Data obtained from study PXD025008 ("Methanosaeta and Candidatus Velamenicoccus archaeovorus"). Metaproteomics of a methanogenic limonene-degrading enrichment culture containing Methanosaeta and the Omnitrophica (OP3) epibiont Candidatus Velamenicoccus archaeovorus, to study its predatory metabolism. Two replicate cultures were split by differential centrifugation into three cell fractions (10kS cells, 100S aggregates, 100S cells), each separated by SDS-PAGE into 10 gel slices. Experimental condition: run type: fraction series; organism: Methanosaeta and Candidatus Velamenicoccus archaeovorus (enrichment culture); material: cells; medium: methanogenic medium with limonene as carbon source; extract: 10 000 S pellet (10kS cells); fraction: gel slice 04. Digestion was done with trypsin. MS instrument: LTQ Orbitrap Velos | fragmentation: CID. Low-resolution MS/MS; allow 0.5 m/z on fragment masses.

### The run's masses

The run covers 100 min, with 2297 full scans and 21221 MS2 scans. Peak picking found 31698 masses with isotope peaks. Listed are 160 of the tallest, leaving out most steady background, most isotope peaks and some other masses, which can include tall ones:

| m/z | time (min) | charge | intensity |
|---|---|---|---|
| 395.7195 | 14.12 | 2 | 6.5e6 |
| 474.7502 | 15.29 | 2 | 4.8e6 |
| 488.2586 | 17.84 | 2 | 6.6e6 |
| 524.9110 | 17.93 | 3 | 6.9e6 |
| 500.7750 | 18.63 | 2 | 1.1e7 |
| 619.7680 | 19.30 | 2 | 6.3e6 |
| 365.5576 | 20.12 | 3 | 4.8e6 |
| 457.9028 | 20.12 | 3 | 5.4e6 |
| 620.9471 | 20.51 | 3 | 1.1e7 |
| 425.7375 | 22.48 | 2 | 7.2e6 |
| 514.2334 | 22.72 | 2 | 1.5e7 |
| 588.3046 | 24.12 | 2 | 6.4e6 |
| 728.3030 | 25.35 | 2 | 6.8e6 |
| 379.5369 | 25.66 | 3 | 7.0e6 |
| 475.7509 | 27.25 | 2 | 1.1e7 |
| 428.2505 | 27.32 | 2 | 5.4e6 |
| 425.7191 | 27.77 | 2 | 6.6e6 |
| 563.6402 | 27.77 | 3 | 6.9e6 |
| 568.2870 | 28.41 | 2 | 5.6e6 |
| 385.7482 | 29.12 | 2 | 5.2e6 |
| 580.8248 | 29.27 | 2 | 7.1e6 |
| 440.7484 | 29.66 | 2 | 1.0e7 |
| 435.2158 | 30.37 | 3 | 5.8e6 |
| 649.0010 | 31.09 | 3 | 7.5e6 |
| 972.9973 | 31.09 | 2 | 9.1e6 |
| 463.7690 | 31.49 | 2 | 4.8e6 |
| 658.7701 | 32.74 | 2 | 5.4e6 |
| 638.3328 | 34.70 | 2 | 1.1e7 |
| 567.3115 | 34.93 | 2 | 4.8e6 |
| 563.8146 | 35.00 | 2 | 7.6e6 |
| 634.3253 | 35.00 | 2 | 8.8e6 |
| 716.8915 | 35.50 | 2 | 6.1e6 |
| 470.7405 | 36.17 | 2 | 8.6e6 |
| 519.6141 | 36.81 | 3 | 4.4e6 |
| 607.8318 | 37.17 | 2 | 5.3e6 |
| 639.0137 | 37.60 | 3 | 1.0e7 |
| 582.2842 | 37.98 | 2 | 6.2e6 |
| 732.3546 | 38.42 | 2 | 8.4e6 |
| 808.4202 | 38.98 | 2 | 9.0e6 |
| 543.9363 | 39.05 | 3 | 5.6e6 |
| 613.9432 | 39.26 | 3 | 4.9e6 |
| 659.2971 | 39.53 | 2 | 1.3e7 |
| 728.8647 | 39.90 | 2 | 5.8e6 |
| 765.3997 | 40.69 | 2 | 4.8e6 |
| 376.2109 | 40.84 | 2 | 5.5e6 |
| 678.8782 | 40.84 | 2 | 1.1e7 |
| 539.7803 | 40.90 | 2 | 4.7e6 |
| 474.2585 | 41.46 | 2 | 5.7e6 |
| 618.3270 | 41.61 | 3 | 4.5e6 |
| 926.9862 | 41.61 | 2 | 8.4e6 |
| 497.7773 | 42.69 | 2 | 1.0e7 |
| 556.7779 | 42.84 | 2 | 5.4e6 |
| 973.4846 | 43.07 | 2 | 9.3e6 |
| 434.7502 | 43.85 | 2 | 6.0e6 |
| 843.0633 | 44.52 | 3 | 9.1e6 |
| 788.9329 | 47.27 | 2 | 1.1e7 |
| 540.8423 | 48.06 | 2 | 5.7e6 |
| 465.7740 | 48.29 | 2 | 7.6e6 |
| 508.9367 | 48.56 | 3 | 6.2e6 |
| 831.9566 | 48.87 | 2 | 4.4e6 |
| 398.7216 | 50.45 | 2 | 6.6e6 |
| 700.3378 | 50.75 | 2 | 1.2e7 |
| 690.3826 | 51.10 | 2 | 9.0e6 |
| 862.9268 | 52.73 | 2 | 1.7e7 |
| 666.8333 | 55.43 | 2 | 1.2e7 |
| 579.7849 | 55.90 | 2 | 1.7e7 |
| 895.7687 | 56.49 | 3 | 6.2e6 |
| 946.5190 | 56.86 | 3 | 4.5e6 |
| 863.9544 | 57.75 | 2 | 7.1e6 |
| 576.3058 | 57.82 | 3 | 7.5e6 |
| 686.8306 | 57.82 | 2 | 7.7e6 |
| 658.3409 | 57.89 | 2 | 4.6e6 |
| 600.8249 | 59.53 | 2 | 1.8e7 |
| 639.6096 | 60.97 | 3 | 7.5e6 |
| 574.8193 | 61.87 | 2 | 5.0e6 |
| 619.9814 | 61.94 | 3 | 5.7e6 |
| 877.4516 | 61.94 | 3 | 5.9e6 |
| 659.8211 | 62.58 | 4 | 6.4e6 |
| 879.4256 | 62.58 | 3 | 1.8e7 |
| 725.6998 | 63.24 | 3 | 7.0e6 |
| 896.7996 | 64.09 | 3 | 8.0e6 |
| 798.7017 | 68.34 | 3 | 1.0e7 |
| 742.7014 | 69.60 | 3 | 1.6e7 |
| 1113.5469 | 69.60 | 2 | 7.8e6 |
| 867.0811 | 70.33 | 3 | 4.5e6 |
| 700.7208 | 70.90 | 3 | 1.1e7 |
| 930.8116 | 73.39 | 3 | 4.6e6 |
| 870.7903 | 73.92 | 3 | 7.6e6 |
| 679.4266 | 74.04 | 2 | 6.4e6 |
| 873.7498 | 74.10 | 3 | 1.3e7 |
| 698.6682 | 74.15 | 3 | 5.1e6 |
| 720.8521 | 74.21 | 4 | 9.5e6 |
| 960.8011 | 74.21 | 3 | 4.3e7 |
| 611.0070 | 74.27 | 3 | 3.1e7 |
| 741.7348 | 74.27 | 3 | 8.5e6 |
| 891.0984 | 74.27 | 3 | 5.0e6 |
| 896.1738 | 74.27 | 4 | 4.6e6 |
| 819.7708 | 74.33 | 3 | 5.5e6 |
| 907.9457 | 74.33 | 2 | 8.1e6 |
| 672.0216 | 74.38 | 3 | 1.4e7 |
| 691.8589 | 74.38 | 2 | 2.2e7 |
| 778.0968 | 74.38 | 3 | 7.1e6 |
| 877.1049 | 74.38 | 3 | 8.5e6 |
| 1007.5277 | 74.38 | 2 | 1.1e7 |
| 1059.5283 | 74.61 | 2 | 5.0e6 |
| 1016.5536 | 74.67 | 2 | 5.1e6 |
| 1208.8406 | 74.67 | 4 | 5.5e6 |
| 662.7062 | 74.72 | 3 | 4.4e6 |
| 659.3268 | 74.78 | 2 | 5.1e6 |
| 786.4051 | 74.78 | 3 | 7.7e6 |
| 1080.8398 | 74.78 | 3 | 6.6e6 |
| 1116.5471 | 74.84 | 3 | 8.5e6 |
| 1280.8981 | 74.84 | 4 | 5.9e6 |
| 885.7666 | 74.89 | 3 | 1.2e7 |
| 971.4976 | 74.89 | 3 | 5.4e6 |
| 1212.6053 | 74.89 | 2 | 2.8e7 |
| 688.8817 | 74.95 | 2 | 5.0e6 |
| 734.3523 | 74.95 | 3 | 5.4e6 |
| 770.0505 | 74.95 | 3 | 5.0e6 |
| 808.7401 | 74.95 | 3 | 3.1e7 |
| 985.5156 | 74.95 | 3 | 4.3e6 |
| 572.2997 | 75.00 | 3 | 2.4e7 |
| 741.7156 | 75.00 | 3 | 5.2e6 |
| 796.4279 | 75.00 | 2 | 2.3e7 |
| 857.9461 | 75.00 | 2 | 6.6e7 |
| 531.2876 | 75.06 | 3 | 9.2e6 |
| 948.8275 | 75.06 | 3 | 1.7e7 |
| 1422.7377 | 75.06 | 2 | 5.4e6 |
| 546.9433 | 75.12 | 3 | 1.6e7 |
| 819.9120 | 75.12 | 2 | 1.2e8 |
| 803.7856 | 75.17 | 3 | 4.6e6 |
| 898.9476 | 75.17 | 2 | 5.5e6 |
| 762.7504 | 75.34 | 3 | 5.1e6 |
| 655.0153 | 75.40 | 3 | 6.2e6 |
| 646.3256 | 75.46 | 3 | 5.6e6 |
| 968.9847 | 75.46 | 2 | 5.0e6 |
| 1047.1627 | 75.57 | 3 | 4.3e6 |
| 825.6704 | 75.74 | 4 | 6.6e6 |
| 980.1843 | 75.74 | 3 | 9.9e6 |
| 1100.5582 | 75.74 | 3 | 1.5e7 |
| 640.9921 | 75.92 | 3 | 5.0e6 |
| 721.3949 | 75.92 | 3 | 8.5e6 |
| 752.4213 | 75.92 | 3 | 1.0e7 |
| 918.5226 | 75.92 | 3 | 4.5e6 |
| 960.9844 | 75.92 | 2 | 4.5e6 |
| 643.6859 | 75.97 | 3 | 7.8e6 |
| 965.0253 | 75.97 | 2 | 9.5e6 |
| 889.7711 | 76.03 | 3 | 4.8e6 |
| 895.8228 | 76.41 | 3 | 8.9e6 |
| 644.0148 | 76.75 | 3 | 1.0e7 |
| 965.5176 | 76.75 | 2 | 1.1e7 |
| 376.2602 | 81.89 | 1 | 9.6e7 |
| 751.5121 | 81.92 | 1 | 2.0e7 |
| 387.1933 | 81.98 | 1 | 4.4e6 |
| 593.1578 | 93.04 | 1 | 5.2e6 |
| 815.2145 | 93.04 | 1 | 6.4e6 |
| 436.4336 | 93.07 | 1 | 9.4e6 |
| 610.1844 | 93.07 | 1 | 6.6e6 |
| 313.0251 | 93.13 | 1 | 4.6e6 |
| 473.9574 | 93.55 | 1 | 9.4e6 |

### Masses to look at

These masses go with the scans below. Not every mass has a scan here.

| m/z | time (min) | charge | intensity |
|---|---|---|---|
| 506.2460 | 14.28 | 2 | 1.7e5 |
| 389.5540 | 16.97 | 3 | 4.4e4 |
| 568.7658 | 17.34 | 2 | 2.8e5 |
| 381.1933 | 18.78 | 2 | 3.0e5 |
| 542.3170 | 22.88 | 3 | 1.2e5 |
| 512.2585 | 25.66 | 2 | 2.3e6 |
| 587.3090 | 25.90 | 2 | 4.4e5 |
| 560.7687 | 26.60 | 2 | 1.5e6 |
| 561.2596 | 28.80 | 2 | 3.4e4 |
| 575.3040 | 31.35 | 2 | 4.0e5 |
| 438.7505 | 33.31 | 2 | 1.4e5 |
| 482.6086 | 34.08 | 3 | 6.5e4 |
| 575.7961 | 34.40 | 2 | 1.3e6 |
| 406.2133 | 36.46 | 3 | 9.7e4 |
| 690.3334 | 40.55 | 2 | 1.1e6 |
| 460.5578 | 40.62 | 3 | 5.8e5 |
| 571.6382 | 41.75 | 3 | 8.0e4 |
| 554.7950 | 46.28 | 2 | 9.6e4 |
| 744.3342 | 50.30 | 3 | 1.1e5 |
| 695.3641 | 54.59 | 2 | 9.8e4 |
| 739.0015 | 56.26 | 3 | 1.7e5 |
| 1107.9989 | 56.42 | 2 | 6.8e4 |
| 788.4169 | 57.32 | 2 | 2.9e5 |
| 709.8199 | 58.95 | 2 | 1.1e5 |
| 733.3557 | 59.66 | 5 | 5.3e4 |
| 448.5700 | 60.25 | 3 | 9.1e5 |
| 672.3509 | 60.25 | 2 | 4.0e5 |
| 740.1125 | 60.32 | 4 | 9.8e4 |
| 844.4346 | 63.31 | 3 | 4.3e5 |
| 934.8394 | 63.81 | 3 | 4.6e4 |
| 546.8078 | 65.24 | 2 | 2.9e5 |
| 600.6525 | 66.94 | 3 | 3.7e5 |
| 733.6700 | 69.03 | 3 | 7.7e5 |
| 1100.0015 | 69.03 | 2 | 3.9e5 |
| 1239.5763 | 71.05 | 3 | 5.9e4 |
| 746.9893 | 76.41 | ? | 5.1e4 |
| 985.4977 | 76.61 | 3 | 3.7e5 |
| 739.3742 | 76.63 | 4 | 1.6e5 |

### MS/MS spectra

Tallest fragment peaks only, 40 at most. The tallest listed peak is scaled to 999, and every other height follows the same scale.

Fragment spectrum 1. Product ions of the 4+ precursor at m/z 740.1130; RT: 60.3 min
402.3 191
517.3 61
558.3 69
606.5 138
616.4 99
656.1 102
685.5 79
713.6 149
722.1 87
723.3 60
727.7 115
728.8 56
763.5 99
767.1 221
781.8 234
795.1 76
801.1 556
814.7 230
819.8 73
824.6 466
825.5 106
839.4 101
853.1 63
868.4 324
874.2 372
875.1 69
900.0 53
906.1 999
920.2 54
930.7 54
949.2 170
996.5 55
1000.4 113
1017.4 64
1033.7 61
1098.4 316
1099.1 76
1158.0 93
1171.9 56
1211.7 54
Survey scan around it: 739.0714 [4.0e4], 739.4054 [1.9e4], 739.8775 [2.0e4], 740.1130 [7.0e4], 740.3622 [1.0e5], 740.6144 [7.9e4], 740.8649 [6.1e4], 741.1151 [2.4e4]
Potential peptides:
1) IELSDPGKEEIVDYEKYGEFVDPGTK | 99%
Annotation: y4 (402.3) | y5 (517.3) | b5 (558.3) | b11^2+ (606.5) | y6 (616.4) | b12^2+ (656.1) | y12^2+ (685.5) | b13^2+ (713.6) | y7 (763.5) | y13^2+ (767.1) | b20^3+ (781.8) | y21^3+ (801.1) | b21^3+ (814.7) | y14^2+ (824.6) | y22^3+ (839.4) | y23^3+ (868.4) | y15^2+ (874.2) | y24^3+ (906.1) | y16^2+ (930.7) | y25^3+ (949.2) | b18^2+ (1033.7) | b19^2+ (1098.4) | b11 (1211.7)

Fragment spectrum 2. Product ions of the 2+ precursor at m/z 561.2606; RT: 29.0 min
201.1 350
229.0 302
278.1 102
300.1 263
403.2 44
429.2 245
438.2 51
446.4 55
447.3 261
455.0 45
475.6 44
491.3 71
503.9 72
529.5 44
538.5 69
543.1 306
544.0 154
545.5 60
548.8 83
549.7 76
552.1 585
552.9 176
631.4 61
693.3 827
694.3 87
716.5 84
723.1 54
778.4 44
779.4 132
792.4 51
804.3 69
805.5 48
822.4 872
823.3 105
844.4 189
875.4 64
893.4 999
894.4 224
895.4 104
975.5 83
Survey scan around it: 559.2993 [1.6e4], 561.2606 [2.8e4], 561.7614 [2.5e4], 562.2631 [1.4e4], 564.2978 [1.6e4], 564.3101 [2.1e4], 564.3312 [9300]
Potential peptides:
1) DLAEN[Deamidated]SNVMK | 90%
2) DLAENSN[Deamidated]VMK | 5%
The fragments leave the site open.
Annotation (first sequence): a2 (201.1) | b2 (229.0) | y2 (278.1) | b3 (300.1) | b4 (429.2) | y8-18^2+ (438.2) | y8^2+ (447.3) | y4 (491.3) | y9^2+ (503.9) | precursor-18^2+ (552.1) | b6 (631.4) | y6 (693.3) | y6 iso1 (694.3) | y7-18 (804.3) | y7 (822.4) | y7 iso1 (823.3) | b8 (844.4) | y8-18 (875.4) | y8 (893.4) | y8 iso1 (894.4) | b9 (975.5)

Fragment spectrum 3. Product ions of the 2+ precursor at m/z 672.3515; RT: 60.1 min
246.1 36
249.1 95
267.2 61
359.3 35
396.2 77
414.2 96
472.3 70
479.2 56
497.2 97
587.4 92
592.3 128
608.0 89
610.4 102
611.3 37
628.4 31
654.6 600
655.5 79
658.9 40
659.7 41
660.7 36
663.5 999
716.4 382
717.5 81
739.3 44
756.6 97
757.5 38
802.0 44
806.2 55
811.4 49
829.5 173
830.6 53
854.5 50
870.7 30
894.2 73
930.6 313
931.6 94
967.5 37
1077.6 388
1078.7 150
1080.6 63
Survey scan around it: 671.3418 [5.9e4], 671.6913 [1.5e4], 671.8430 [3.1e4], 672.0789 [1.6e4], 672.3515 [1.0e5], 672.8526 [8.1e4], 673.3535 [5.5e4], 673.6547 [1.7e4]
Potential peptides:
1) EHFTIEDLIAR | 99%
Annotation: y2 (246.1) | b2-18 (249.1) | b2 (267.2) | y3 (359.3) | b3-18 (396.2) | b3 (414.2) | y4 (472.3) | b4-18 (497.2) | y5 (587.4) | y10^2+ (608.0) | b5-18 (610.4) | b5 (628.4) | precursor-18^2+ (663.5) | y6 (716.4) | y6 iso1 (717.5) | b6-18 (739.3) | y7-18 (811.4) | y7 (829.5) | y7 iso1 (830.6) | b7-18 (854.5) | y8 (930.6) | y8 iso1 (931.6) | b8-18 (967.5) | y9 (1077.6) | y9 iso1 (1078.7) | b9-18 (1080.6)

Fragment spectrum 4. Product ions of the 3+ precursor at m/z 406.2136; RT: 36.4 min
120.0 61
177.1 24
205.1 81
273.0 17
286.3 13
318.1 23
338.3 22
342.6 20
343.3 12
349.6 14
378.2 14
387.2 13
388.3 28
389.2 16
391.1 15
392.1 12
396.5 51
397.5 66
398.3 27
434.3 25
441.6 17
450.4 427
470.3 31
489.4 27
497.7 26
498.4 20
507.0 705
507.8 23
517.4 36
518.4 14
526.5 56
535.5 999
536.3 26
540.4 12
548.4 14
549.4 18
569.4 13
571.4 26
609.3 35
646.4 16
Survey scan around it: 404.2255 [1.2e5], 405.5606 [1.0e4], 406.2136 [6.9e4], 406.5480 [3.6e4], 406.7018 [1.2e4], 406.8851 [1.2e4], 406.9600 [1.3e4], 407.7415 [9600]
Potential peptides:
1) FGLSQLHQMR | 99%
Annotation: a2 (177.1) | b2 (205.1) | b3 (318.1) | y3 (434.3) | y7^2+ (450.4) | y8^2+ (507.0) | y9^2+ (535.5) | y4 (571.4)

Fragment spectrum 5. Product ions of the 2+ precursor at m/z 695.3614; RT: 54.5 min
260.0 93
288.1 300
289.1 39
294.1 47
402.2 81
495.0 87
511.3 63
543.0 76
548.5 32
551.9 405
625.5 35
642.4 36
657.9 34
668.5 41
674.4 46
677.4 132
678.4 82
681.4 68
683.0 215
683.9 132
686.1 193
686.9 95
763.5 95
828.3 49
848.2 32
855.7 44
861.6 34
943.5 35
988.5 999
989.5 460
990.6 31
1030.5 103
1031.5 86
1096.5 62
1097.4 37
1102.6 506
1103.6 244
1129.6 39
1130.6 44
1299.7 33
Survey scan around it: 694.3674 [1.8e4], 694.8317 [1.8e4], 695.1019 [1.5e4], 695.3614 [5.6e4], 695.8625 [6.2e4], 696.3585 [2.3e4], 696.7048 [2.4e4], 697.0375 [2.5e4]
Potential peptides:
1) TWNPQGDALIFK | 90%
Annotation: a2 (260.0) | b2 (288.1) | y2 (294.1) | b3 (402.2) | y9^2+ (495.0) | y10^2+ (551.9) | precursor-18^2+ (686.1) | y7 (763.5) | y9 (988.5) | y9 iso1 (989.5) | b10 (1096.5) | b10 iso1 (1097.4) | y10 (1102.6) | y10 iso1 (1103.6)

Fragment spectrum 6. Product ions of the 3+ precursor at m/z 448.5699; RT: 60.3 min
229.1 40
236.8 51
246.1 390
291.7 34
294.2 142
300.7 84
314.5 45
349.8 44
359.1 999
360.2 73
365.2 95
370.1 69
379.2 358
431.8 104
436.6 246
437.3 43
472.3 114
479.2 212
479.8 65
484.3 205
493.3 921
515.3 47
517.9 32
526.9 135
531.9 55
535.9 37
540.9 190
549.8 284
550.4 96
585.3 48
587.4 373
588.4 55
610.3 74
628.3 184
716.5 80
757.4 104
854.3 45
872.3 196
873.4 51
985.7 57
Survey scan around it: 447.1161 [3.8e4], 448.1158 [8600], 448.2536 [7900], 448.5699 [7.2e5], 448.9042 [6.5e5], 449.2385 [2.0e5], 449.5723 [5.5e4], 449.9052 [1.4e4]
Same neutral mass as scan 3, in a different charge state and at about the same time. Recurring here: that scan's b5, y2, y3, y4, y5 and y6.
Potential peptides:
1) EHFTIEDLIAR | 99%
Annotation: y2-17 (229.1) | y4^2+ (236.8) | y2 (246.1) | y5^2+ (294.2) | b5^2+ (314.5) | y6-18^2+ (349.8) | y3 (359.1) | y3 iso1 (360.2) | b6-18^2+ (370.1) | b6^2+ (379.2) | b7^2+ (436.6) | y4 (472.3) | b8-18^2+ (484.3) | b8^2+ (493.3) | b4 (515.3) | b9-18^2+ (540.9) | b9^2+ (549.8) | b10^2+ (585.3) | y5 (587.4) | y5 iso1 (588.4) | b5-18 (610.3) | b5 (628.3) | y6 (716.5) | b6 (757.4) | b7-18 (854.3) | b7 (872.3) | b7 iso1 (873.4)

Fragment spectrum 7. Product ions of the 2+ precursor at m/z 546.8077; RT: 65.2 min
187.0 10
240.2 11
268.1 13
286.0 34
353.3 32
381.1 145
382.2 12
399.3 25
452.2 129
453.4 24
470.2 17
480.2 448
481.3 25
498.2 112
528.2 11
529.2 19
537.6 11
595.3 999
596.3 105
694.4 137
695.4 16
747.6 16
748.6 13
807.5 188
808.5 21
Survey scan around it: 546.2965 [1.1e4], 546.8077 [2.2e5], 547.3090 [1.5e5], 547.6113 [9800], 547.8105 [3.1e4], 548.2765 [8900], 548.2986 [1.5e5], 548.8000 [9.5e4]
Potential peptides:
1) EGVLVPFFGK | 99%
Annotation: b3-18 (268.1) | b3 (286.0) | b4-18 (381.1) | b4-18 iso1 (382.2) | b4 (399.3) | y4-18 or b5-18 (480.2) | y4 or b5 (498.2) | y5 (595.3) | y5 iso1 (596.3) | y6 (694.4) | y6 iso1 (695.4) | y7 (807.5) | y7 iso1 (808.5)

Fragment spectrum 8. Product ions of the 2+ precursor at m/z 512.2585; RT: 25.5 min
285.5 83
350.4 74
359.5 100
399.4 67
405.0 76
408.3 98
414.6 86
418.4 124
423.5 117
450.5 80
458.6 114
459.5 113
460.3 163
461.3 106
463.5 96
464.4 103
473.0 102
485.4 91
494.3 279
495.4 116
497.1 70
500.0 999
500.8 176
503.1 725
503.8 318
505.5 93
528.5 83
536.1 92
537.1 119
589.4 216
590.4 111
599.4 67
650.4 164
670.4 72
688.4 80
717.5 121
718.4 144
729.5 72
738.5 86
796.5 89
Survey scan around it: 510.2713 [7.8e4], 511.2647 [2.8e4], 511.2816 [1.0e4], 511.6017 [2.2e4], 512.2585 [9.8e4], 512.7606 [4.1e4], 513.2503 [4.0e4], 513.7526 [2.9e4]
Potential peptides: not identified

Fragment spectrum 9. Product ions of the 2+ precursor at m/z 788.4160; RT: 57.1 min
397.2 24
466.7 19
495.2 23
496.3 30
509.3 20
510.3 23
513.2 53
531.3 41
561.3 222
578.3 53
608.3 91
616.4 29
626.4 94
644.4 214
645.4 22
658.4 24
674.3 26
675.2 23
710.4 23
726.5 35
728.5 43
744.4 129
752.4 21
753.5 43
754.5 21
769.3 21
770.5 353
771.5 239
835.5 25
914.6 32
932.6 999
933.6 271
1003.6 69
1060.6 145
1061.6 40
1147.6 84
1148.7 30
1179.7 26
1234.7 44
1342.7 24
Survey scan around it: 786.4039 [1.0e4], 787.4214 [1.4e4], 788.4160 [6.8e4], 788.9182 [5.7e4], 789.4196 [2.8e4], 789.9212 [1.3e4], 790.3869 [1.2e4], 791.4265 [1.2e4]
Potential peptides:
1) LDLSSGAPPDLLYSK | 99%
Annotation: y3 (397.2) | y4 (510.3) | a7 (616.4) | b7-18 (626.4) | b7 (644.4) | b7 iso1 (645.4) | y7 (835.5) | y8-18 (914.6) | y8 (932.6) | y8 iso1 (933.6) | y9 (1003.6) | y10 (1060.6) | y10 iso1 (1061.6) | y11 (1147.6) | y11 iso1 (1148.7) | b12 (1179.7) | y12 (1234.7) | b13 (1342.7)

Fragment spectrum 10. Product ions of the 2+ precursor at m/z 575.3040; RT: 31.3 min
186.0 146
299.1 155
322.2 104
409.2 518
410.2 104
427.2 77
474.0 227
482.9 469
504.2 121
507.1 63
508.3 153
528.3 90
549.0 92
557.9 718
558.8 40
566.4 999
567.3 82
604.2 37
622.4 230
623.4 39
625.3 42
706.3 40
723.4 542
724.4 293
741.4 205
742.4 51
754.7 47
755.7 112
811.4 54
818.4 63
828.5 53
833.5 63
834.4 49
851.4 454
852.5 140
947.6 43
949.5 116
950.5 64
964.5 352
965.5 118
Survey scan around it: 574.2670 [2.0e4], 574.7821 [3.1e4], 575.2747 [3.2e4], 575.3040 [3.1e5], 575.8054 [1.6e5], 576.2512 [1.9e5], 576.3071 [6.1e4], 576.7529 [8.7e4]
Potential peptides:
1) GQLQTNVSFR | 99%
Annotation: b2 (186.0) | b3 (299.1) | y2 (322.2) | y3 (409.2) | b4 (427.2) | y8-18^2+ (474.0) | y8^2+ (482.9) | y4 (508.3) | b5 (528.3) | precursor-18^2+ (566.4) | y5-18 (604.2) | y5 (622.4) | y5 iso1 (623.4) | b6-17 (625.3) | y6-17 (706.3) | y6 (723.4) | b7 (741.4) | b7 iso1 (742.4) | b8-17 (811.4) | b8 (828.5) | y7-18 (833.5) | y7 (851.4) | y7 iso1 (852.5) | y8 (964.5) | y8 iso1 (965.5)

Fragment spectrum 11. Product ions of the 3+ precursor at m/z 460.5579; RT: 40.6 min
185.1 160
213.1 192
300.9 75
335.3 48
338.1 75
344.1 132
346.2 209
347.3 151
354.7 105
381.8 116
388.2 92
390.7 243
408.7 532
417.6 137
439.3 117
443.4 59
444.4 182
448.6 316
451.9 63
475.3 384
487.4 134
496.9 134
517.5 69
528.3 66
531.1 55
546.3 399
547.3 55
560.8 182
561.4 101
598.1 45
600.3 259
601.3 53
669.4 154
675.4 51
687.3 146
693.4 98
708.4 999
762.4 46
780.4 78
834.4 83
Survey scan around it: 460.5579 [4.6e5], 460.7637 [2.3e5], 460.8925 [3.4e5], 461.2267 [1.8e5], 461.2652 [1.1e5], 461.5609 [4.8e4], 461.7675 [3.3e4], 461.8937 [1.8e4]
Potential peptides:
1) HDSFISFASSPGK | 99%
Annotation: b5^2+ (300.9) | b6-18^2+ (335.3) | y7-18^2+ (338.1) | b6^2+ (344.1) | y8-18^2+ (381.8) | y4 (388.2) | y8^2+ (390.7) | b7-18^2+ (408.7) | b7^2+ (417.6) | b8-18^2+ (444.4) | y5 (475.3) | b4 (487.4) | b9^2+ (496.9) | y6-18 (528.3) | y6 (546.3) | y6 iso1 (547.3) | b5 (600.3) | b5 iso1 (601.3) | b6-18 (669.4) | y7-18 (675.4) | b6 (687.3) | y7 (693.4) | y8-18 (762.4) | y8 (780.4) | b7 (834.4)

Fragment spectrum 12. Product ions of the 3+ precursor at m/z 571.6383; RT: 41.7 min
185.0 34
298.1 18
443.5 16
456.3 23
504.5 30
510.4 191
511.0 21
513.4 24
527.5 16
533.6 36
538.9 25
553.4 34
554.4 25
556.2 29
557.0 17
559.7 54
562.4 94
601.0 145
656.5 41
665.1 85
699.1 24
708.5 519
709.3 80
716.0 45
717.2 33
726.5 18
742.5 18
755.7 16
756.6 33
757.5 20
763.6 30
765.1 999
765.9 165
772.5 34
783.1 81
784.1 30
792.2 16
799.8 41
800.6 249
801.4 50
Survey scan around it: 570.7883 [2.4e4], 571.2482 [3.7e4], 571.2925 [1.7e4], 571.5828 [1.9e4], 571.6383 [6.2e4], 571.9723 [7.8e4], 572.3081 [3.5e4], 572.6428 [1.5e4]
Potential peptides:
1) IAISQGMQTLHESGLK | 99%
Annotation: b2 (185.0) | b3 (298.1) | y14^3+ (510.4) | y11^2+ (601.0) | y12^2+ (665.1) | y13^2+ (708.5) | y14^2+ (765.1) | y15^2+ (800.6)

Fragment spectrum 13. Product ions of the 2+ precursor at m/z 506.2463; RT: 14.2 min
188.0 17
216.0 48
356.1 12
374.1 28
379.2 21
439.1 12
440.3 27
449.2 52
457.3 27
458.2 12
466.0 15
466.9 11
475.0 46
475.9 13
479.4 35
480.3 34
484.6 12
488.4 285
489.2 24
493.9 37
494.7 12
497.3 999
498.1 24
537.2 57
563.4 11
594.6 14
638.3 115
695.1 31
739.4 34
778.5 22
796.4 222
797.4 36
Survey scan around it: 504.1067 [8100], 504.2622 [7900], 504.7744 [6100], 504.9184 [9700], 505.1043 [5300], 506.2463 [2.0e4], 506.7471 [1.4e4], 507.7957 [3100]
Potential peptides:
1) NTGTTGTGFR | 99%
Annotation: b2 (216.0) | b4-18 (356.1) | b4 (374.1) | y3 (379.2) | y9-18^2+ (440.3) | y9^2+ (449.2) | b5-18 (457.3) | y4 (480.3) | precursor-18^2+ (497.3) | y5 (537.2) | y6 (638.3) | y7 (739.4) | y8-18 (778.5) | y8 (796.4) | y8 iso1 (797.4)

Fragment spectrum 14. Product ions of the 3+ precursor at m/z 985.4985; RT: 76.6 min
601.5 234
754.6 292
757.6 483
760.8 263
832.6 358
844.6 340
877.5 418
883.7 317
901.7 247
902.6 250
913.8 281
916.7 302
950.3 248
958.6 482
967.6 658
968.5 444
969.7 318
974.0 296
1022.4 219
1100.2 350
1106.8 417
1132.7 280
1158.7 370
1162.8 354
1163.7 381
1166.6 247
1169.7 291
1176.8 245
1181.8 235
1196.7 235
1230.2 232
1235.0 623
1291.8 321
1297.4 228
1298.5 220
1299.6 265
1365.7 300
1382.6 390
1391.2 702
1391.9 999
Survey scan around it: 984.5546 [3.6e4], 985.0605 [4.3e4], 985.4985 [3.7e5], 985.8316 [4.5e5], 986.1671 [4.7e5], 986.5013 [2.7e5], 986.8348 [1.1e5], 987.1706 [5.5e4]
Potential peptides:
1) LYDATEALVTVEEGVMAGGFGSGVLEALR | 90%
Annotation: y5 (601.5) | y7 (757.6) | y16^2+ (760.8) | y8 (844.6) | b8 (877.5) | y9 (901.7) | b18-18^2+ (916.7) | b9-18 (958.6) | b11-18 (1158.7) | y12 (1162.8) | b11 (1176.8)

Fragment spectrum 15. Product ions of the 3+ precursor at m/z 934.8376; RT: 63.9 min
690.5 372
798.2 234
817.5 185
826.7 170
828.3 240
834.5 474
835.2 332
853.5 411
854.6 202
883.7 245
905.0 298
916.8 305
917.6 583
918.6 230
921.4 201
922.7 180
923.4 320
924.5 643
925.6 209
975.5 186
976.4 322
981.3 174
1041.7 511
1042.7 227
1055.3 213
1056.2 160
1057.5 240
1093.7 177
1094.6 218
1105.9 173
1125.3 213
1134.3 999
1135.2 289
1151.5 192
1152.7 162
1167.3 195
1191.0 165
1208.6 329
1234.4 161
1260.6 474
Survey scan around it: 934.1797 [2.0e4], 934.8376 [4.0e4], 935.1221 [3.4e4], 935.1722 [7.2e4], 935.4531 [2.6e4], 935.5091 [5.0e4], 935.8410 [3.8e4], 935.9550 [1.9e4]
Potential peptides:
1) IGLPVVVRPAYTLGGTGGGIAYN[Deamidated]GEELK | 75%
2) something unlisted | 25%
Annotation: y6 (690.5) | b16^2+ (798.2) | b17^2+ (826.7) | b8 (834.5) | y7 (853.5) | y7 iso1 (854.6) | b19^2+ (883.7) | y8 (924.5) | y8 iso1 (925.6) | b21^2+ (975.5) | b22^2+ (1057.5) | y10 (1094.6) | b23-18^2+ (1105.9) | b24-18^2+ (1134.3) | y11 (1151.5) | y11 iso1 (1152.7) | y12 (1208.6) | y25^2+ (1260.6)

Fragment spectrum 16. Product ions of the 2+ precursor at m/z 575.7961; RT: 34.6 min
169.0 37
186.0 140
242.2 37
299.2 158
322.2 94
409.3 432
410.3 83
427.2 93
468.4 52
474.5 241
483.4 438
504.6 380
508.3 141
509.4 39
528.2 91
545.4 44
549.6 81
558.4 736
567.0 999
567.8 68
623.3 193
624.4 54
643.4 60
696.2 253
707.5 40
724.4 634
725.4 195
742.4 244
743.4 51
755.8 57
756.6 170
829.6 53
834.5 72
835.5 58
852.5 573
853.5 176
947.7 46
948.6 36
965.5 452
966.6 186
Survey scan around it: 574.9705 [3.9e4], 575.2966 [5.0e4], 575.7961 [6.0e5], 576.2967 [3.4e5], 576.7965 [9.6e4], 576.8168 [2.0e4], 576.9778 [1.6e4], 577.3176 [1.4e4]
Relative to scan 10, the neutral mass is about 0.98 Da heavier. Shared peaks include scan 10's b2, b3, b4, b5, y2, y3 and y4.
Potential peptides:
1) GQLQTN[Deamidated]VSFR | 99%
Annotation: b2-17 (169.0) | b2 (186.0) | b3 (299.2) | y2 (322.2) | y3 (409.3) | b4 (427.2) | y8-18^2+ (474.5) | y8^2+ (483.4) | y4 (508.3) | y4 iso1 (509.4) | b5 (528.2) | precursor-18^2+ (567.0) | y5 (623.3) | y5 iso1 (624.4) | b6 (643.4) | y6-17 (707.5) | y6 (724.4) | y6 iso1 (725.4) | b7 (742.4) | b7 iso1 (743.4) | b8 (829.6) | y7-18 (834.5) | y7 (852.5) | y7 iso1 (853.5) | y8-18 (947.7) | y8 (965.5) | y8 iso1 (966.6)

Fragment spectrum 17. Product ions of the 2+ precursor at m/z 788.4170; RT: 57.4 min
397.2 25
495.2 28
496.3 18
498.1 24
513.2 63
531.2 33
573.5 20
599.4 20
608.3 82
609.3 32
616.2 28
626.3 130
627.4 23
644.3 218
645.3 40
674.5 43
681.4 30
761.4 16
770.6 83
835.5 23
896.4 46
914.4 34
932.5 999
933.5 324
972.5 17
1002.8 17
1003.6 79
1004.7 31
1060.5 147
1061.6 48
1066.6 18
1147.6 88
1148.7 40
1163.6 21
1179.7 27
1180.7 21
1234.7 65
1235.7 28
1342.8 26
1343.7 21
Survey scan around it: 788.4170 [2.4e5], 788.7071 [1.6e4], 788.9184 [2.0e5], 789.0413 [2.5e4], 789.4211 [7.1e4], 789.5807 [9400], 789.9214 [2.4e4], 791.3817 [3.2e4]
Same precursor as scan 9 and at about the same time. Recurring here: scan 9's b13, y3, y7, y8, y9, y10, y11 and y12.
Potential peptides:
1) LDLSSGAPPDLLYSK | 99%
Annotation: y3 (397.2) | b7-18 (626.3) | b7-18 iso1 (627.4) | b7 (644.3) | b7 iso1 (645.3) | y13^2+ (674.5) | y7 (835.5) | y8 (932.5) | y8 iso1 (933.5) | y9 (1003.6) | y9 iso1 (1004.7) | y10 (1060.5) | y10 iso1 (1061.6) | b11 (1066.6) | y11 (1147.6) | y11 iso1 (1148.7) | b12 (1179.7) | b12 iso1 (1180.7) | y12 (1234.7) | y12 iso1 (1235.7) | b13 (1342.8) | b13 iso1 (1343.7)

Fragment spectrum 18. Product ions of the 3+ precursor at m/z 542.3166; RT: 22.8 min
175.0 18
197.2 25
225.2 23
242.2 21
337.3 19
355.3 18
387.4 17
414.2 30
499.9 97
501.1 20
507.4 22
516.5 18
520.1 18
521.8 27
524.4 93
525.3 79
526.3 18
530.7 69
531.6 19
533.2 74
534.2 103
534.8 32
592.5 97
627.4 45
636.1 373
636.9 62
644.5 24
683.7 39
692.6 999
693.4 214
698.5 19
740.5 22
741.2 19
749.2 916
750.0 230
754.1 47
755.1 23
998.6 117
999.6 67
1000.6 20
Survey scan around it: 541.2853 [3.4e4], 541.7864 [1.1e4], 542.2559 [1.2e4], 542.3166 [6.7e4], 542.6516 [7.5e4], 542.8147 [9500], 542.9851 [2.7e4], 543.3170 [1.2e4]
Potential peptides:
1) KLISGKPQEQEVLR | 99%
Annotation: b2-17 (225.2) | b2 (242.2) | y8^2+ or y13^3+ (499.9) | y10^2+ (592.5) | y11^2+ (636.1) | y5 (644.5) | y12-18^2+ (683.7) | y12^2+ (692.6) | y13^2+ (749.2) | y8 (998.6) | y8 iso1 (999.6)

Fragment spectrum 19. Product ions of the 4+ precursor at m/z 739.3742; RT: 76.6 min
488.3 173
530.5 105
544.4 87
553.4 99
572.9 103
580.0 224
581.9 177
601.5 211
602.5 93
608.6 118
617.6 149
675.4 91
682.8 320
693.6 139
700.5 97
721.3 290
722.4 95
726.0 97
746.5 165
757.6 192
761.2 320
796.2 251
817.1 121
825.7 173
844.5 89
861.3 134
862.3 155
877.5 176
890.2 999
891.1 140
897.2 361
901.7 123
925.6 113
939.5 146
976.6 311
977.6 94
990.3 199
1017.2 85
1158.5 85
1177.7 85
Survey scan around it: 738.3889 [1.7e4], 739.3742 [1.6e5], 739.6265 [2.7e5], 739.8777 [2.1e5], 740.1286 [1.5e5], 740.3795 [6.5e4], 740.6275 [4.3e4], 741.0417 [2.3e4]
The same neutral mass as scan 14, in a different charge state and at about the same time. Recurring here: that scan's b8, y5, y7, y8, y9 and y16^2+.
Potential peptides:
1) LYDATEALVTVEEGVMAGGFGSGVLEALR | 99%
Annotation: y4 (488.3) | y11^2+ (553.4) | y12^2+ (581.9) | y5 (601.5) | y5 iso1 (602.5) | y13^2+ (617.6) | b6-18 (675.4) | y14^2+ (682.8) | b6 (693.6) | y6 (700.5) | b14^2+ or b7-18 (746.5) | y7 (757.6) | y16^2+ (761.2) | b15^2+ (796.2) | y17^2+ (825.7) | y8 (844.5) | b8 (877.5) | y18^2+ (890.2) | b17^2+ (897.2) | y9 (901.7) | b18^2+ (925.6) | y19^2+ (939.5) | b9 (976.6) | b9 iso1 (977.6) | y20^2+ (990.3) | b24^2+ (1177.7)

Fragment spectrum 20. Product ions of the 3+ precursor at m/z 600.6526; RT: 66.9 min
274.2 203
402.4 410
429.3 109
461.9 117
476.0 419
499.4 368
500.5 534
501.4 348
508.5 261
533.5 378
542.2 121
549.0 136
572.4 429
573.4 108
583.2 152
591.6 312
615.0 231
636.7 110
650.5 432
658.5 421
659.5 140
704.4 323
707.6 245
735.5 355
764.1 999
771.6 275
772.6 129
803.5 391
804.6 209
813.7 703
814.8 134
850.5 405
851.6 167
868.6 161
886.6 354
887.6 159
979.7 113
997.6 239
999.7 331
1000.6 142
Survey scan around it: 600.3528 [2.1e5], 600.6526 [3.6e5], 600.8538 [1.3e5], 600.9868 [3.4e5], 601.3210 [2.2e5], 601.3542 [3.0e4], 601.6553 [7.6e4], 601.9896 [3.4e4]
Potential peptides:
1) GHVPLAEVFDYANIVR | 99%
Annotation: y2 (274.2) | b8^2+ (402.4) | b9^2+ (476.0) | y8^2+ (499.4) | y4 (501.4) | b10^2+ (533.5) | y9^2+ (549.0) | y5 (572.4) | y5 iso1 (573.4) | b11^2+ (615.0) | b12^2+ (650.5) | b7 (704.4) | b13^2+ (707.6) | y6 (735.5) | b14^2+ (764.1) | b8 or y14^2+ (803.5) | b15^2+ (813.7) | y7 (850.5) | y7 iso1 (851.6) | y8 (997.6)

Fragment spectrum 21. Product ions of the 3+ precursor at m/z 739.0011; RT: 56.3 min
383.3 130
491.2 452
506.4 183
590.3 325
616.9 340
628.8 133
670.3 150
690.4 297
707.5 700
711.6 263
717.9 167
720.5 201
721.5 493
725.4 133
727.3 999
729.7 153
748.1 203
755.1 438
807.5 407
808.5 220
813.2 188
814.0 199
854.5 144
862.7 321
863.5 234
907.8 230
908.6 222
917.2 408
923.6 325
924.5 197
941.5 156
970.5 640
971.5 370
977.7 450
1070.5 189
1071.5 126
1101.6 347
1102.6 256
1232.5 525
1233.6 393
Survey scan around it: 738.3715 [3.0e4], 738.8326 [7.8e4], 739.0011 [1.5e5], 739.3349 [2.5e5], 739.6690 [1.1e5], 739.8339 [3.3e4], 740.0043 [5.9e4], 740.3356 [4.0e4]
Potential peptides:
1) GPNNPGGISFGFM[Oxidation]SDMVQTSR | 90%
Annotation: b4 (383.3) | y4 (491.2) | y5 (590.3) | b14^2+ or b8-17 (690.4) | b8 (707.5) | y12^2+ (711.6) | y6 (721.5) | b15^2+ (748.1) | y13^2+ (755.1) | b17^2+ (862.7) | y17^2+ (917.2) | y8 (923.6) | y8 iso1 (924.5) | b10 (941.5) | b19^2+ (977.7) | y9 (1070.5) | y9 iso1 (1071.5)

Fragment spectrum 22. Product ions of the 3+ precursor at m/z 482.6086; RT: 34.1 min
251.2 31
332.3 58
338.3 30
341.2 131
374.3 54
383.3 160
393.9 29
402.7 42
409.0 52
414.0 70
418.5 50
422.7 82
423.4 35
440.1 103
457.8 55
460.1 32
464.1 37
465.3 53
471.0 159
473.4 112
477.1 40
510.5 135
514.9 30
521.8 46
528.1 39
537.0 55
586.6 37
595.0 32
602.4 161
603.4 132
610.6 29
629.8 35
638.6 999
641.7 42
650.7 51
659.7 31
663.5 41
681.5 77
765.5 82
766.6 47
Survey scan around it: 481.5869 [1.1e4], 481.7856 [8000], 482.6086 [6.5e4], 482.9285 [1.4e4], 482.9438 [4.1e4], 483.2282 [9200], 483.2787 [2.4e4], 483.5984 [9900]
Potential peptides:
1) GLSRPVAYDIVQK | 99%
Annotation: b7^2+ (341.2) | y3 (374.3) | y6^2+ (383.3) | b8^2+ (422.7) | b10^2+ (537.0) | y10^2+ (595.0) | y5 (602.4) | b6 (610.6) | y11^2+ (638.6) | b7 (681.5) | y6 (765.5) | y6 iso1 (766.6)

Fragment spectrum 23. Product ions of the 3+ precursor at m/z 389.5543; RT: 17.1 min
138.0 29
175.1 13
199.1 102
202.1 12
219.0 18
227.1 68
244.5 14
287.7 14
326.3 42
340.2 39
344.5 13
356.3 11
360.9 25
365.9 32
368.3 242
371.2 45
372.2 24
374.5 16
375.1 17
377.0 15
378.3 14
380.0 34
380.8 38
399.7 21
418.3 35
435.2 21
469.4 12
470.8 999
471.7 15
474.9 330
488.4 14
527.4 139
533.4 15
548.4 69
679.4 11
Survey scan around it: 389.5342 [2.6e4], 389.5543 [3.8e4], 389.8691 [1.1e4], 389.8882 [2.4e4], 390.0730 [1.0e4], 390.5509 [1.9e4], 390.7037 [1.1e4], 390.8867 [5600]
Potential peptides:
1) IIAAHQQMVR | 99%
Annotation: a2 (199.1) | b2 (227.1) | y6^2+ (399.7) | y7^2+ (435.2) | y8^2+ (470.8) | y9^2+ (527.4)

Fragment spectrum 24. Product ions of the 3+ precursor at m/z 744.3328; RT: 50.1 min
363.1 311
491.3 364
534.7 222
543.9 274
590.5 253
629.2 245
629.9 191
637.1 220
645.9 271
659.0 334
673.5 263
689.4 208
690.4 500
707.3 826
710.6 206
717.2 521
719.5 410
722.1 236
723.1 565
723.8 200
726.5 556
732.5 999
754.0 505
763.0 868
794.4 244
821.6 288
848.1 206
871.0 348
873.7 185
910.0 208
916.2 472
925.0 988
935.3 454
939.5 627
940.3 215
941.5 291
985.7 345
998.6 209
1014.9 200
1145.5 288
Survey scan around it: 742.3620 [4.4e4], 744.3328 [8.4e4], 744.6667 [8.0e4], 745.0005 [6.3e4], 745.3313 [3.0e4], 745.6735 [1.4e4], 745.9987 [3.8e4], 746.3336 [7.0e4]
Against scan 21, this peptide measures about 16.00 Da heavier. Shared peaks include scan 21's b8, b10, y4 and y5. Moved by the same mass, divided by the ion's charge: that scan's b17^2+ to 871.0, b19^2+ to 985.7, y8 to 939.5, y12^2+ to 719.5, y13^2+ to 763.0.
Potential peptides:
1) GPNNPGGISFGFM[Oxidation]SDM[Oxidation]VQTSR | 99%
Annotation: y3 (363.1) | y4 (491.3) | y9^2+ (543.9) | y5 (590.5) | y11^2+ (645.9) | b8-18 (689.4) | b14^2+ (690.4) | b8 (707.3) | y12^2+ (719.5) | y13^2+ (763.0) | b9 (794.4) | b16^2+ (821.6) | y15^2+ (848.1) | b17^2+ (871.0) | y17^2+ (925.0) | b18^2+ (935.3) | y8 (939.5) | y8 iso1 (940.3) | b10 (941.5) | b19^2+ (985.7) | b11 (998.6) | b12 (1145.5)

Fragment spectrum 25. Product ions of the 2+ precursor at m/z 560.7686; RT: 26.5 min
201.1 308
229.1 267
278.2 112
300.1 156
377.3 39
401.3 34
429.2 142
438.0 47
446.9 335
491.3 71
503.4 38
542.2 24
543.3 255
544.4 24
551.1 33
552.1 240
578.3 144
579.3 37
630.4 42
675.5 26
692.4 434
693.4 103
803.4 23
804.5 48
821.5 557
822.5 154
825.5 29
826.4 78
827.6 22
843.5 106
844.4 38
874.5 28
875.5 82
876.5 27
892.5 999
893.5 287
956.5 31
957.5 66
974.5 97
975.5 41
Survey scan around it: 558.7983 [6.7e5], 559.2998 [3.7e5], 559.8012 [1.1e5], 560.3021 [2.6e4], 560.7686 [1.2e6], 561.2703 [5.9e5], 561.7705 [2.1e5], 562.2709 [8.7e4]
Relative to scan 2, the neutral mass is about 0.98 Da lighter. Recurring here: scan 2's b2, b3, b4, y2, y4 and y8^2+.
Potential peptides:
1) DLAENSNVMK | 99%
Annotation: a2 (201.1) | b2 (229.1) | y2 (278.2) | b3 (300.1) | y3 (377.3) | a4 (401.3) | b4 (429.2) | y8^2+ (446.9) | y4 (491.3) | y9^2+ (503.4) | b5 (543.3) | b5 iso1 (544.4) | precursor-18^2+ (552.1) | y5 (578.3) | y5 iso1 (579.3) | b6 (630.4) | y6 (692.4) | y6 iso1 (693.4) | y7-18 (803.4) | y7-17 (804.5) | y7 (821.5) | y7 iso1 (822.5) | b8-18 (825.5) | b8-17 (826.4) | b8-17 iso1 (827.6) | b8 (843.5) | b8 iso1 (844.4) | y8-18 (874.5) | y8-17 (875.5) | y8-17 iso1 (876.5) | y8 (892.5) | y8 iso1 (893.5) | b9-18 (956.5) | b9-17 (957.5) | b9 (974.5) | b9 iso1 (975.5)

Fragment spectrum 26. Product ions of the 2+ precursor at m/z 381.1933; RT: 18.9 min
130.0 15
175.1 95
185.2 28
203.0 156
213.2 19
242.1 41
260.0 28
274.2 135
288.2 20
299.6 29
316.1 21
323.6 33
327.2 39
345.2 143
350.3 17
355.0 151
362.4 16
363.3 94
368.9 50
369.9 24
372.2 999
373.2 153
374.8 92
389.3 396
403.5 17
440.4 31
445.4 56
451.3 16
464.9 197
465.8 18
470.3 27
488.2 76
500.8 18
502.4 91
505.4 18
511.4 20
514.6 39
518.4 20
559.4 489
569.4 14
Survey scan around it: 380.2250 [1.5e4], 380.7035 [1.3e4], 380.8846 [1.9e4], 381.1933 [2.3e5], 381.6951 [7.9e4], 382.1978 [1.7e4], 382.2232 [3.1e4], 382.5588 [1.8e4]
Potential peptides:
1) DSGIDVR | 99%
Annotation: y1 or a2 (175.1) | b2-18 (185.2) | b2 (203.0) | b3-18 (242.1) | b3 (260.0) | y2 (274.2) | a4 (345.2) | precursor-18^2+ (372.2) | y3 (389.3) | b5-18 (470.3) | b5 (488.2) | y4 (502.4) | y5 (559.4)

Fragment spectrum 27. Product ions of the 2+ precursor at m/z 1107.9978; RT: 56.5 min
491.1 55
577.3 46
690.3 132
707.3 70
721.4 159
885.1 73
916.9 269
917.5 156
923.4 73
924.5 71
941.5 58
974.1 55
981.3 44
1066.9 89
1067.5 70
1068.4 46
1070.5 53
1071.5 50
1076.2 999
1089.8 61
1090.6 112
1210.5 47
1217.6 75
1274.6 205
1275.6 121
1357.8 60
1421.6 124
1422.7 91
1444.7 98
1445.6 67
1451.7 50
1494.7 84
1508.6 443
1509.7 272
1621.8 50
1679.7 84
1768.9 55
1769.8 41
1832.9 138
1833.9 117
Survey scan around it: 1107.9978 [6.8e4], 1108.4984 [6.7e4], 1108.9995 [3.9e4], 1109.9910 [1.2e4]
The same neutral mass as scan 21, at another charge and at about the same time. The peaks in common include that scan's b8, b10, y4, y6, y9 and y17^2+.
Potential peptides:
1) GPNNPGGISFGFM[Oxidation]SDMVQTSR | 98%
Annotation: y4 (491.1) | b7-17 (577.3) | b8-17 (690.3) | b8 (707.3) | y6 (721.4) | y17^2+ (916.9) | b10 (941.5) | y18^2+ (974.1) | y9 (1070.5) | y10 (1217.6) | y11 (1274.6) | y11 iso1 (1275.6) | y12 (1421.6) | y12 iso1 (1422.7) | b15 (1494.7) | y13 (1508.6) | y13 iso1 (1509.7) | y14 (1621.8) | y17 (1832.9) | y17 iso1 (1833.9)

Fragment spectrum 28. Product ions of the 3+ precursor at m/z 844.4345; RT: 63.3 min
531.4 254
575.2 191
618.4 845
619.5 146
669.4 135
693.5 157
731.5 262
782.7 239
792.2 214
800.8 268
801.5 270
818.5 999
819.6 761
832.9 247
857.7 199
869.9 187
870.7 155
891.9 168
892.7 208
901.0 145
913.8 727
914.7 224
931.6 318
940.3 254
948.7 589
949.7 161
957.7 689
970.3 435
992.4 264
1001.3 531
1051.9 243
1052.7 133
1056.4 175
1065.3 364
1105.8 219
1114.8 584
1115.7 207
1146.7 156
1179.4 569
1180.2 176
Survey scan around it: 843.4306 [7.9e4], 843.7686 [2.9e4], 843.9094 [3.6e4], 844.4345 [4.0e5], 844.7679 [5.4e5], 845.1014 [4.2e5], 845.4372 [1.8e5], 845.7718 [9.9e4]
Potential peptides:
1) RVNAIDLSNTDWSQISLSQVER | 99%
Annotation: y4 (531.4) | y5 (618.4) | y5 iso1 (619.5) | b6 (669.4) | b12^2+ (693.5) | y6 (731.5) | b14-18^2+ (792.2) | b14^2+ (800.8) | y7 (818.5) | b15^2+ (857.7) | b16^2+ (901.0) | y8 (931.6) | b17-18^2+ (948.7) | b17^2+ (957.7) | b18^2+ (1001.3) | b19^2+ (1065.3) | b20-18^2+ (1105.8) | b20^2+ (1114.8) | y10 (1146.7) | b21^2+ (1179.4)

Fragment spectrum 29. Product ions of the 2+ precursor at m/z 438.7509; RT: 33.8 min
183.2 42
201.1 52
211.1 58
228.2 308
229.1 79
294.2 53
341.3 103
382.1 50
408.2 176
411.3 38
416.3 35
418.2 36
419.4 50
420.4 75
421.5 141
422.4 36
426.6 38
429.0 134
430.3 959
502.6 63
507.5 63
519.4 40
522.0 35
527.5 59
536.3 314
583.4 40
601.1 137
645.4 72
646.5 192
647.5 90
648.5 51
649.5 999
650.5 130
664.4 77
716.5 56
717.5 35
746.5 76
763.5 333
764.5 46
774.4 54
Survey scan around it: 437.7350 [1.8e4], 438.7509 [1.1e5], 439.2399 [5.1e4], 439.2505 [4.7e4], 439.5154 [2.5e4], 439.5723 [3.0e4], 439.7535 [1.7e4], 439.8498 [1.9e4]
Potential peptides:
1) INLQNFK | 99%
Annotation: b2-17 (211.1) | b2 (228.2) | y2 (294.2) | b3 (341.3) | y3 (408.2) | y4 (536.3) | b5 (583.4) | y5 (649.5) | y5 iso1 (650.5) | y6-17 (746.5) | y6 (763.5) | y6 iso1 (764.5)

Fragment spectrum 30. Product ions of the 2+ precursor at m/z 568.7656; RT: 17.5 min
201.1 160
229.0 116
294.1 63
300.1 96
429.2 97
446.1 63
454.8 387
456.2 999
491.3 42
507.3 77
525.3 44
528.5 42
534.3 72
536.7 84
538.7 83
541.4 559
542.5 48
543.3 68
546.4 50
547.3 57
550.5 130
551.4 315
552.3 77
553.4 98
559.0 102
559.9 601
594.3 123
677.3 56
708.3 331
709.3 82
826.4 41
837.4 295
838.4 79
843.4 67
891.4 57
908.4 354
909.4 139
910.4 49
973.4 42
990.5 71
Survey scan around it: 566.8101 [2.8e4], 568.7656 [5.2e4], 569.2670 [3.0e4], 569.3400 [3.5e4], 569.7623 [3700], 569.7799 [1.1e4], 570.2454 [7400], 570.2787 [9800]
Relative to scan 25, this peptide measures about 15.99 Da heavier. The peaks in common include that scan's b2, b3, b4, b5 and b8. Shifted by that mass: scan 25's b9 to 990.5, y2 to 294.1, y4 to 507.3, y5 to 594.3, y6 to 708.3.
Potential peptides:
1) DLAENSNVM[Oxidation]K | 99%
Annotation: a2 (201.1) | b2 (229.0) | y2 (294.1) | b3 (300.1) | b4 (429.2) | y8^2+ (454.8) | y4 (507.3) | b5-18 (525.3) | b5 (543.3) | precursor-18^2+ (559.9) | y5 (594.3) | y6 (708.3) | y6 iso1 (709.3) | b8-17 (826.4) | y7 (837.4) | y7 iso1 (838.4) | b8 (843.4) | y8-17 (891.4) | y8 (908.4) | y8 iso1 (909.4) | b9-17 (973.4) | b9 (990.5)

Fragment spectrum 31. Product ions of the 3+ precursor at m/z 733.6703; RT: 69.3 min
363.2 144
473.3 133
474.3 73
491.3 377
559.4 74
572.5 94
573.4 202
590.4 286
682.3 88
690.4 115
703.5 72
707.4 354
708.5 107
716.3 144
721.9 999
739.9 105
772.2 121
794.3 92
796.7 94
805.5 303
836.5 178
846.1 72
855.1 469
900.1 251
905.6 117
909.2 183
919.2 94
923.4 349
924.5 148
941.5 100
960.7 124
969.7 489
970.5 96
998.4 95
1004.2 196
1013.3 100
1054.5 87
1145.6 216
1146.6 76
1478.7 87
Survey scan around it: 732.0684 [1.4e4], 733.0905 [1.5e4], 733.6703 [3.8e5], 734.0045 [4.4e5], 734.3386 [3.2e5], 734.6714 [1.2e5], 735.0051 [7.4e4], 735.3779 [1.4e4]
Relative to scan 27, the neutral mass is about 15.99 Da lighter. Shared peaks include scan 27's b8, b10 and y4. Moved by the same mass, divided by the ion's charge: that scan's b15 to 1478.7, y9 to 1054.5, y17^2+ to 909.2.
Potential peptides:
1) GPNNPGGISFGFMSDMVQTSR | 98%
Annotation: y3 (363.2) | y4-18 (473.3) | y4 (491.3) | b12^2+ or y5-17 (573.4) | y5 (590.4) | b14^2+ (682.3) | b8-17 (690.4) | b8 (707.4) | b8 iso1 (708.5) | b15^2+ (739.9) | b16^2+ (805.5) | y7 (836.5) | b17-18^2+ (846.1) | b17^2+ (855.1) | y17-18^2+ (900.1) | y17^2+ (909.2) | b18^2+ (919.2) | y8 (923.4) | y8 iso1 (924.5) | b10 (941.5) | b19-18^2+ (960.7) | b19^2+ (969.7) | b11 (998.4) | b20-18^2+ (1004.2) | b20^2+ (1013.3) | y9 (1054.5) | b12 (1145.6) | b12 iso1 (1146.6) | b15 (1478.7)

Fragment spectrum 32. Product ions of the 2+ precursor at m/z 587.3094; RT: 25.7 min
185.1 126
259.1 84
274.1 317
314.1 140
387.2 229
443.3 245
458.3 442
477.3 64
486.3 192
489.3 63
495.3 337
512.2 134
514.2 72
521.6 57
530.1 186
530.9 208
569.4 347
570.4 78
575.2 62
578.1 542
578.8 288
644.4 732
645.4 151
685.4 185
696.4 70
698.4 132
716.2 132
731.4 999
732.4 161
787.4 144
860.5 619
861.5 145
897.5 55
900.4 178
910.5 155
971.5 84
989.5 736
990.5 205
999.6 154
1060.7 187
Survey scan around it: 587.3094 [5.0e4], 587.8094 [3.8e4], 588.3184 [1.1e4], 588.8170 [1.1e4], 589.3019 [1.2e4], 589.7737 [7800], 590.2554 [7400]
Potential peptides:
1) IAEESGEAIVR | 99%
Annotation: b2 (185.1) | y2 (274.1) | b3 (314.1) | y3 (387.2) | b4 (443.3) | y4 (458.3) | y9-18^2+ (486.3) | y9^2+ (495.3) | b5-18 (512.2) | y10-18^2+ (521.6) | y10^2+ (530.9) | precursor-18^2+ (578.1) | y6 (644.4) | y6 iso1 (645.4) | b7-18 (698.4) | b7 (716.2) | y7 (731.4) | y7 iso1 (732.4) | b8 (787.4) | y8 (860.5) | y8 iso1 (861.5) | b9 (900.4) | y9-18 (971.5) | y9 (989.5) | y9 iso1 (990.5) | b10 (999.6) | y10 (1060.7)

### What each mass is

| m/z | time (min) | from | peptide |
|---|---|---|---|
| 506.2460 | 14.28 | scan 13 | NTGTTGTGFR |
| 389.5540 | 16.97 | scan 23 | IIAAHQQMVR |
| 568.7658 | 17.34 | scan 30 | DLAENSNVM[Oxidation]K |
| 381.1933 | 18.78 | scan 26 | DSGIDVR |
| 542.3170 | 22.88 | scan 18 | KLISGKPQEQEVLR |
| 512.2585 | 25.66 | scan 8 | unassigned |
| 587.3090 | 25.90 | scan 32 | IAEESGEAIVR |
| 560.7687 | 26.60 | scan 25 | DLAENSNVMK |
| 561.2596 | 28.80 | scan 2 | DLAEN[Deamidated]SNVMK (site uncertain) |
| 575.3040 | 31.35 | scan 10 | GQLQTNVSFR |
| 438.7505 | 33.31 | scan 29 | INLQNFK |
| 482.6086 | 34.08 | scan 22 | GLSRPVAYDIVQK |
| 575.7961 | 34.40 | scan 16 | GQLQTN[Deamidated]VSFR |
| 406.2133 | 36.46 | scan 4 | FGLSQLHQMR |
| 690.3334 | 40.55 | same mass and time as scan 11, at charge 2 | HDSFISFASSPGK |
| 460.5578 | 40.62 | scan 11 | HDSFISFASSPGK |
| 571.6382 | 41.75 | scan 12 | IAISQGMQTLHESGLK |
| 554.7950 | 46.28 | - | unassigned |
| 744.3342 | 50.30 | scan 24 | GPNNPGGISFGFM[Oxidation]SDM[Oxidation]VQTSR |
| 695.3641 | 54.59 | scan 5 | TWNPQGDALIFK |
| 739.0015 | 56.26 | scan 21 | GPNNPGGISFGFM[Oxidation]SDMVQTSR |
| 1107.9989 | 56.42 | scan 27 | GPNNPGGISFGFM[Oxidation]SDMVQTSR |
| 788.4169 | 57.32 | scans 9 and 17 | LDLSSGAPPDLLYSK |
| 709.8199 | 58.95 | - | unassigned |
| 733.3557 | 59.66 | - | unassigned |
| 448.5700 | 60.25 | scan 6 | EHFTIEDLIAR |
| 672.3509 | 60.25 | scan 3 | EHFTIEDLIAR |
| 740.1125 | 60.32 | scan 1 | IELSDPGKEEIVDYEKYGEFVDPGTK |
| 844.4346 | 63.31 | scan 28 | RVNAIDLSNTDWSQISLSQVER |
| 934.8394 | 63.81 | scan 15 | IGLPVVVRPAYTLGGTGGGIAYN[Deamidated]GEELK (uncertain) |
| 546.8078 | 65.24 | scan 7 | EGVLVPFFGK |
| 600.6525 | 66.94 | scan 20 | GHVPLAEVFDYANIVR |
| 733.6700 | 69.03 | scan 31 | GPNNPGGISFGFMSDMVQTSR |
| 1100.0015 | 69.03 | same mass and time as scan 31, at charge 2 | GPNNPGGISFGFMSDMVQTSR |
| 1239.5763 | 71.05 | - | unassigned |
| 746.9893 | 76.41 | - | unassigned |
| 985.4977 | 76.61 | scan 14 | LYDATEALVTVEEGVMAGGFGSGVLEALR |
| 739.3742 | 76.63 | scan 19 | LYDATEALVTVEEGVMAGGFGSGVLEALR |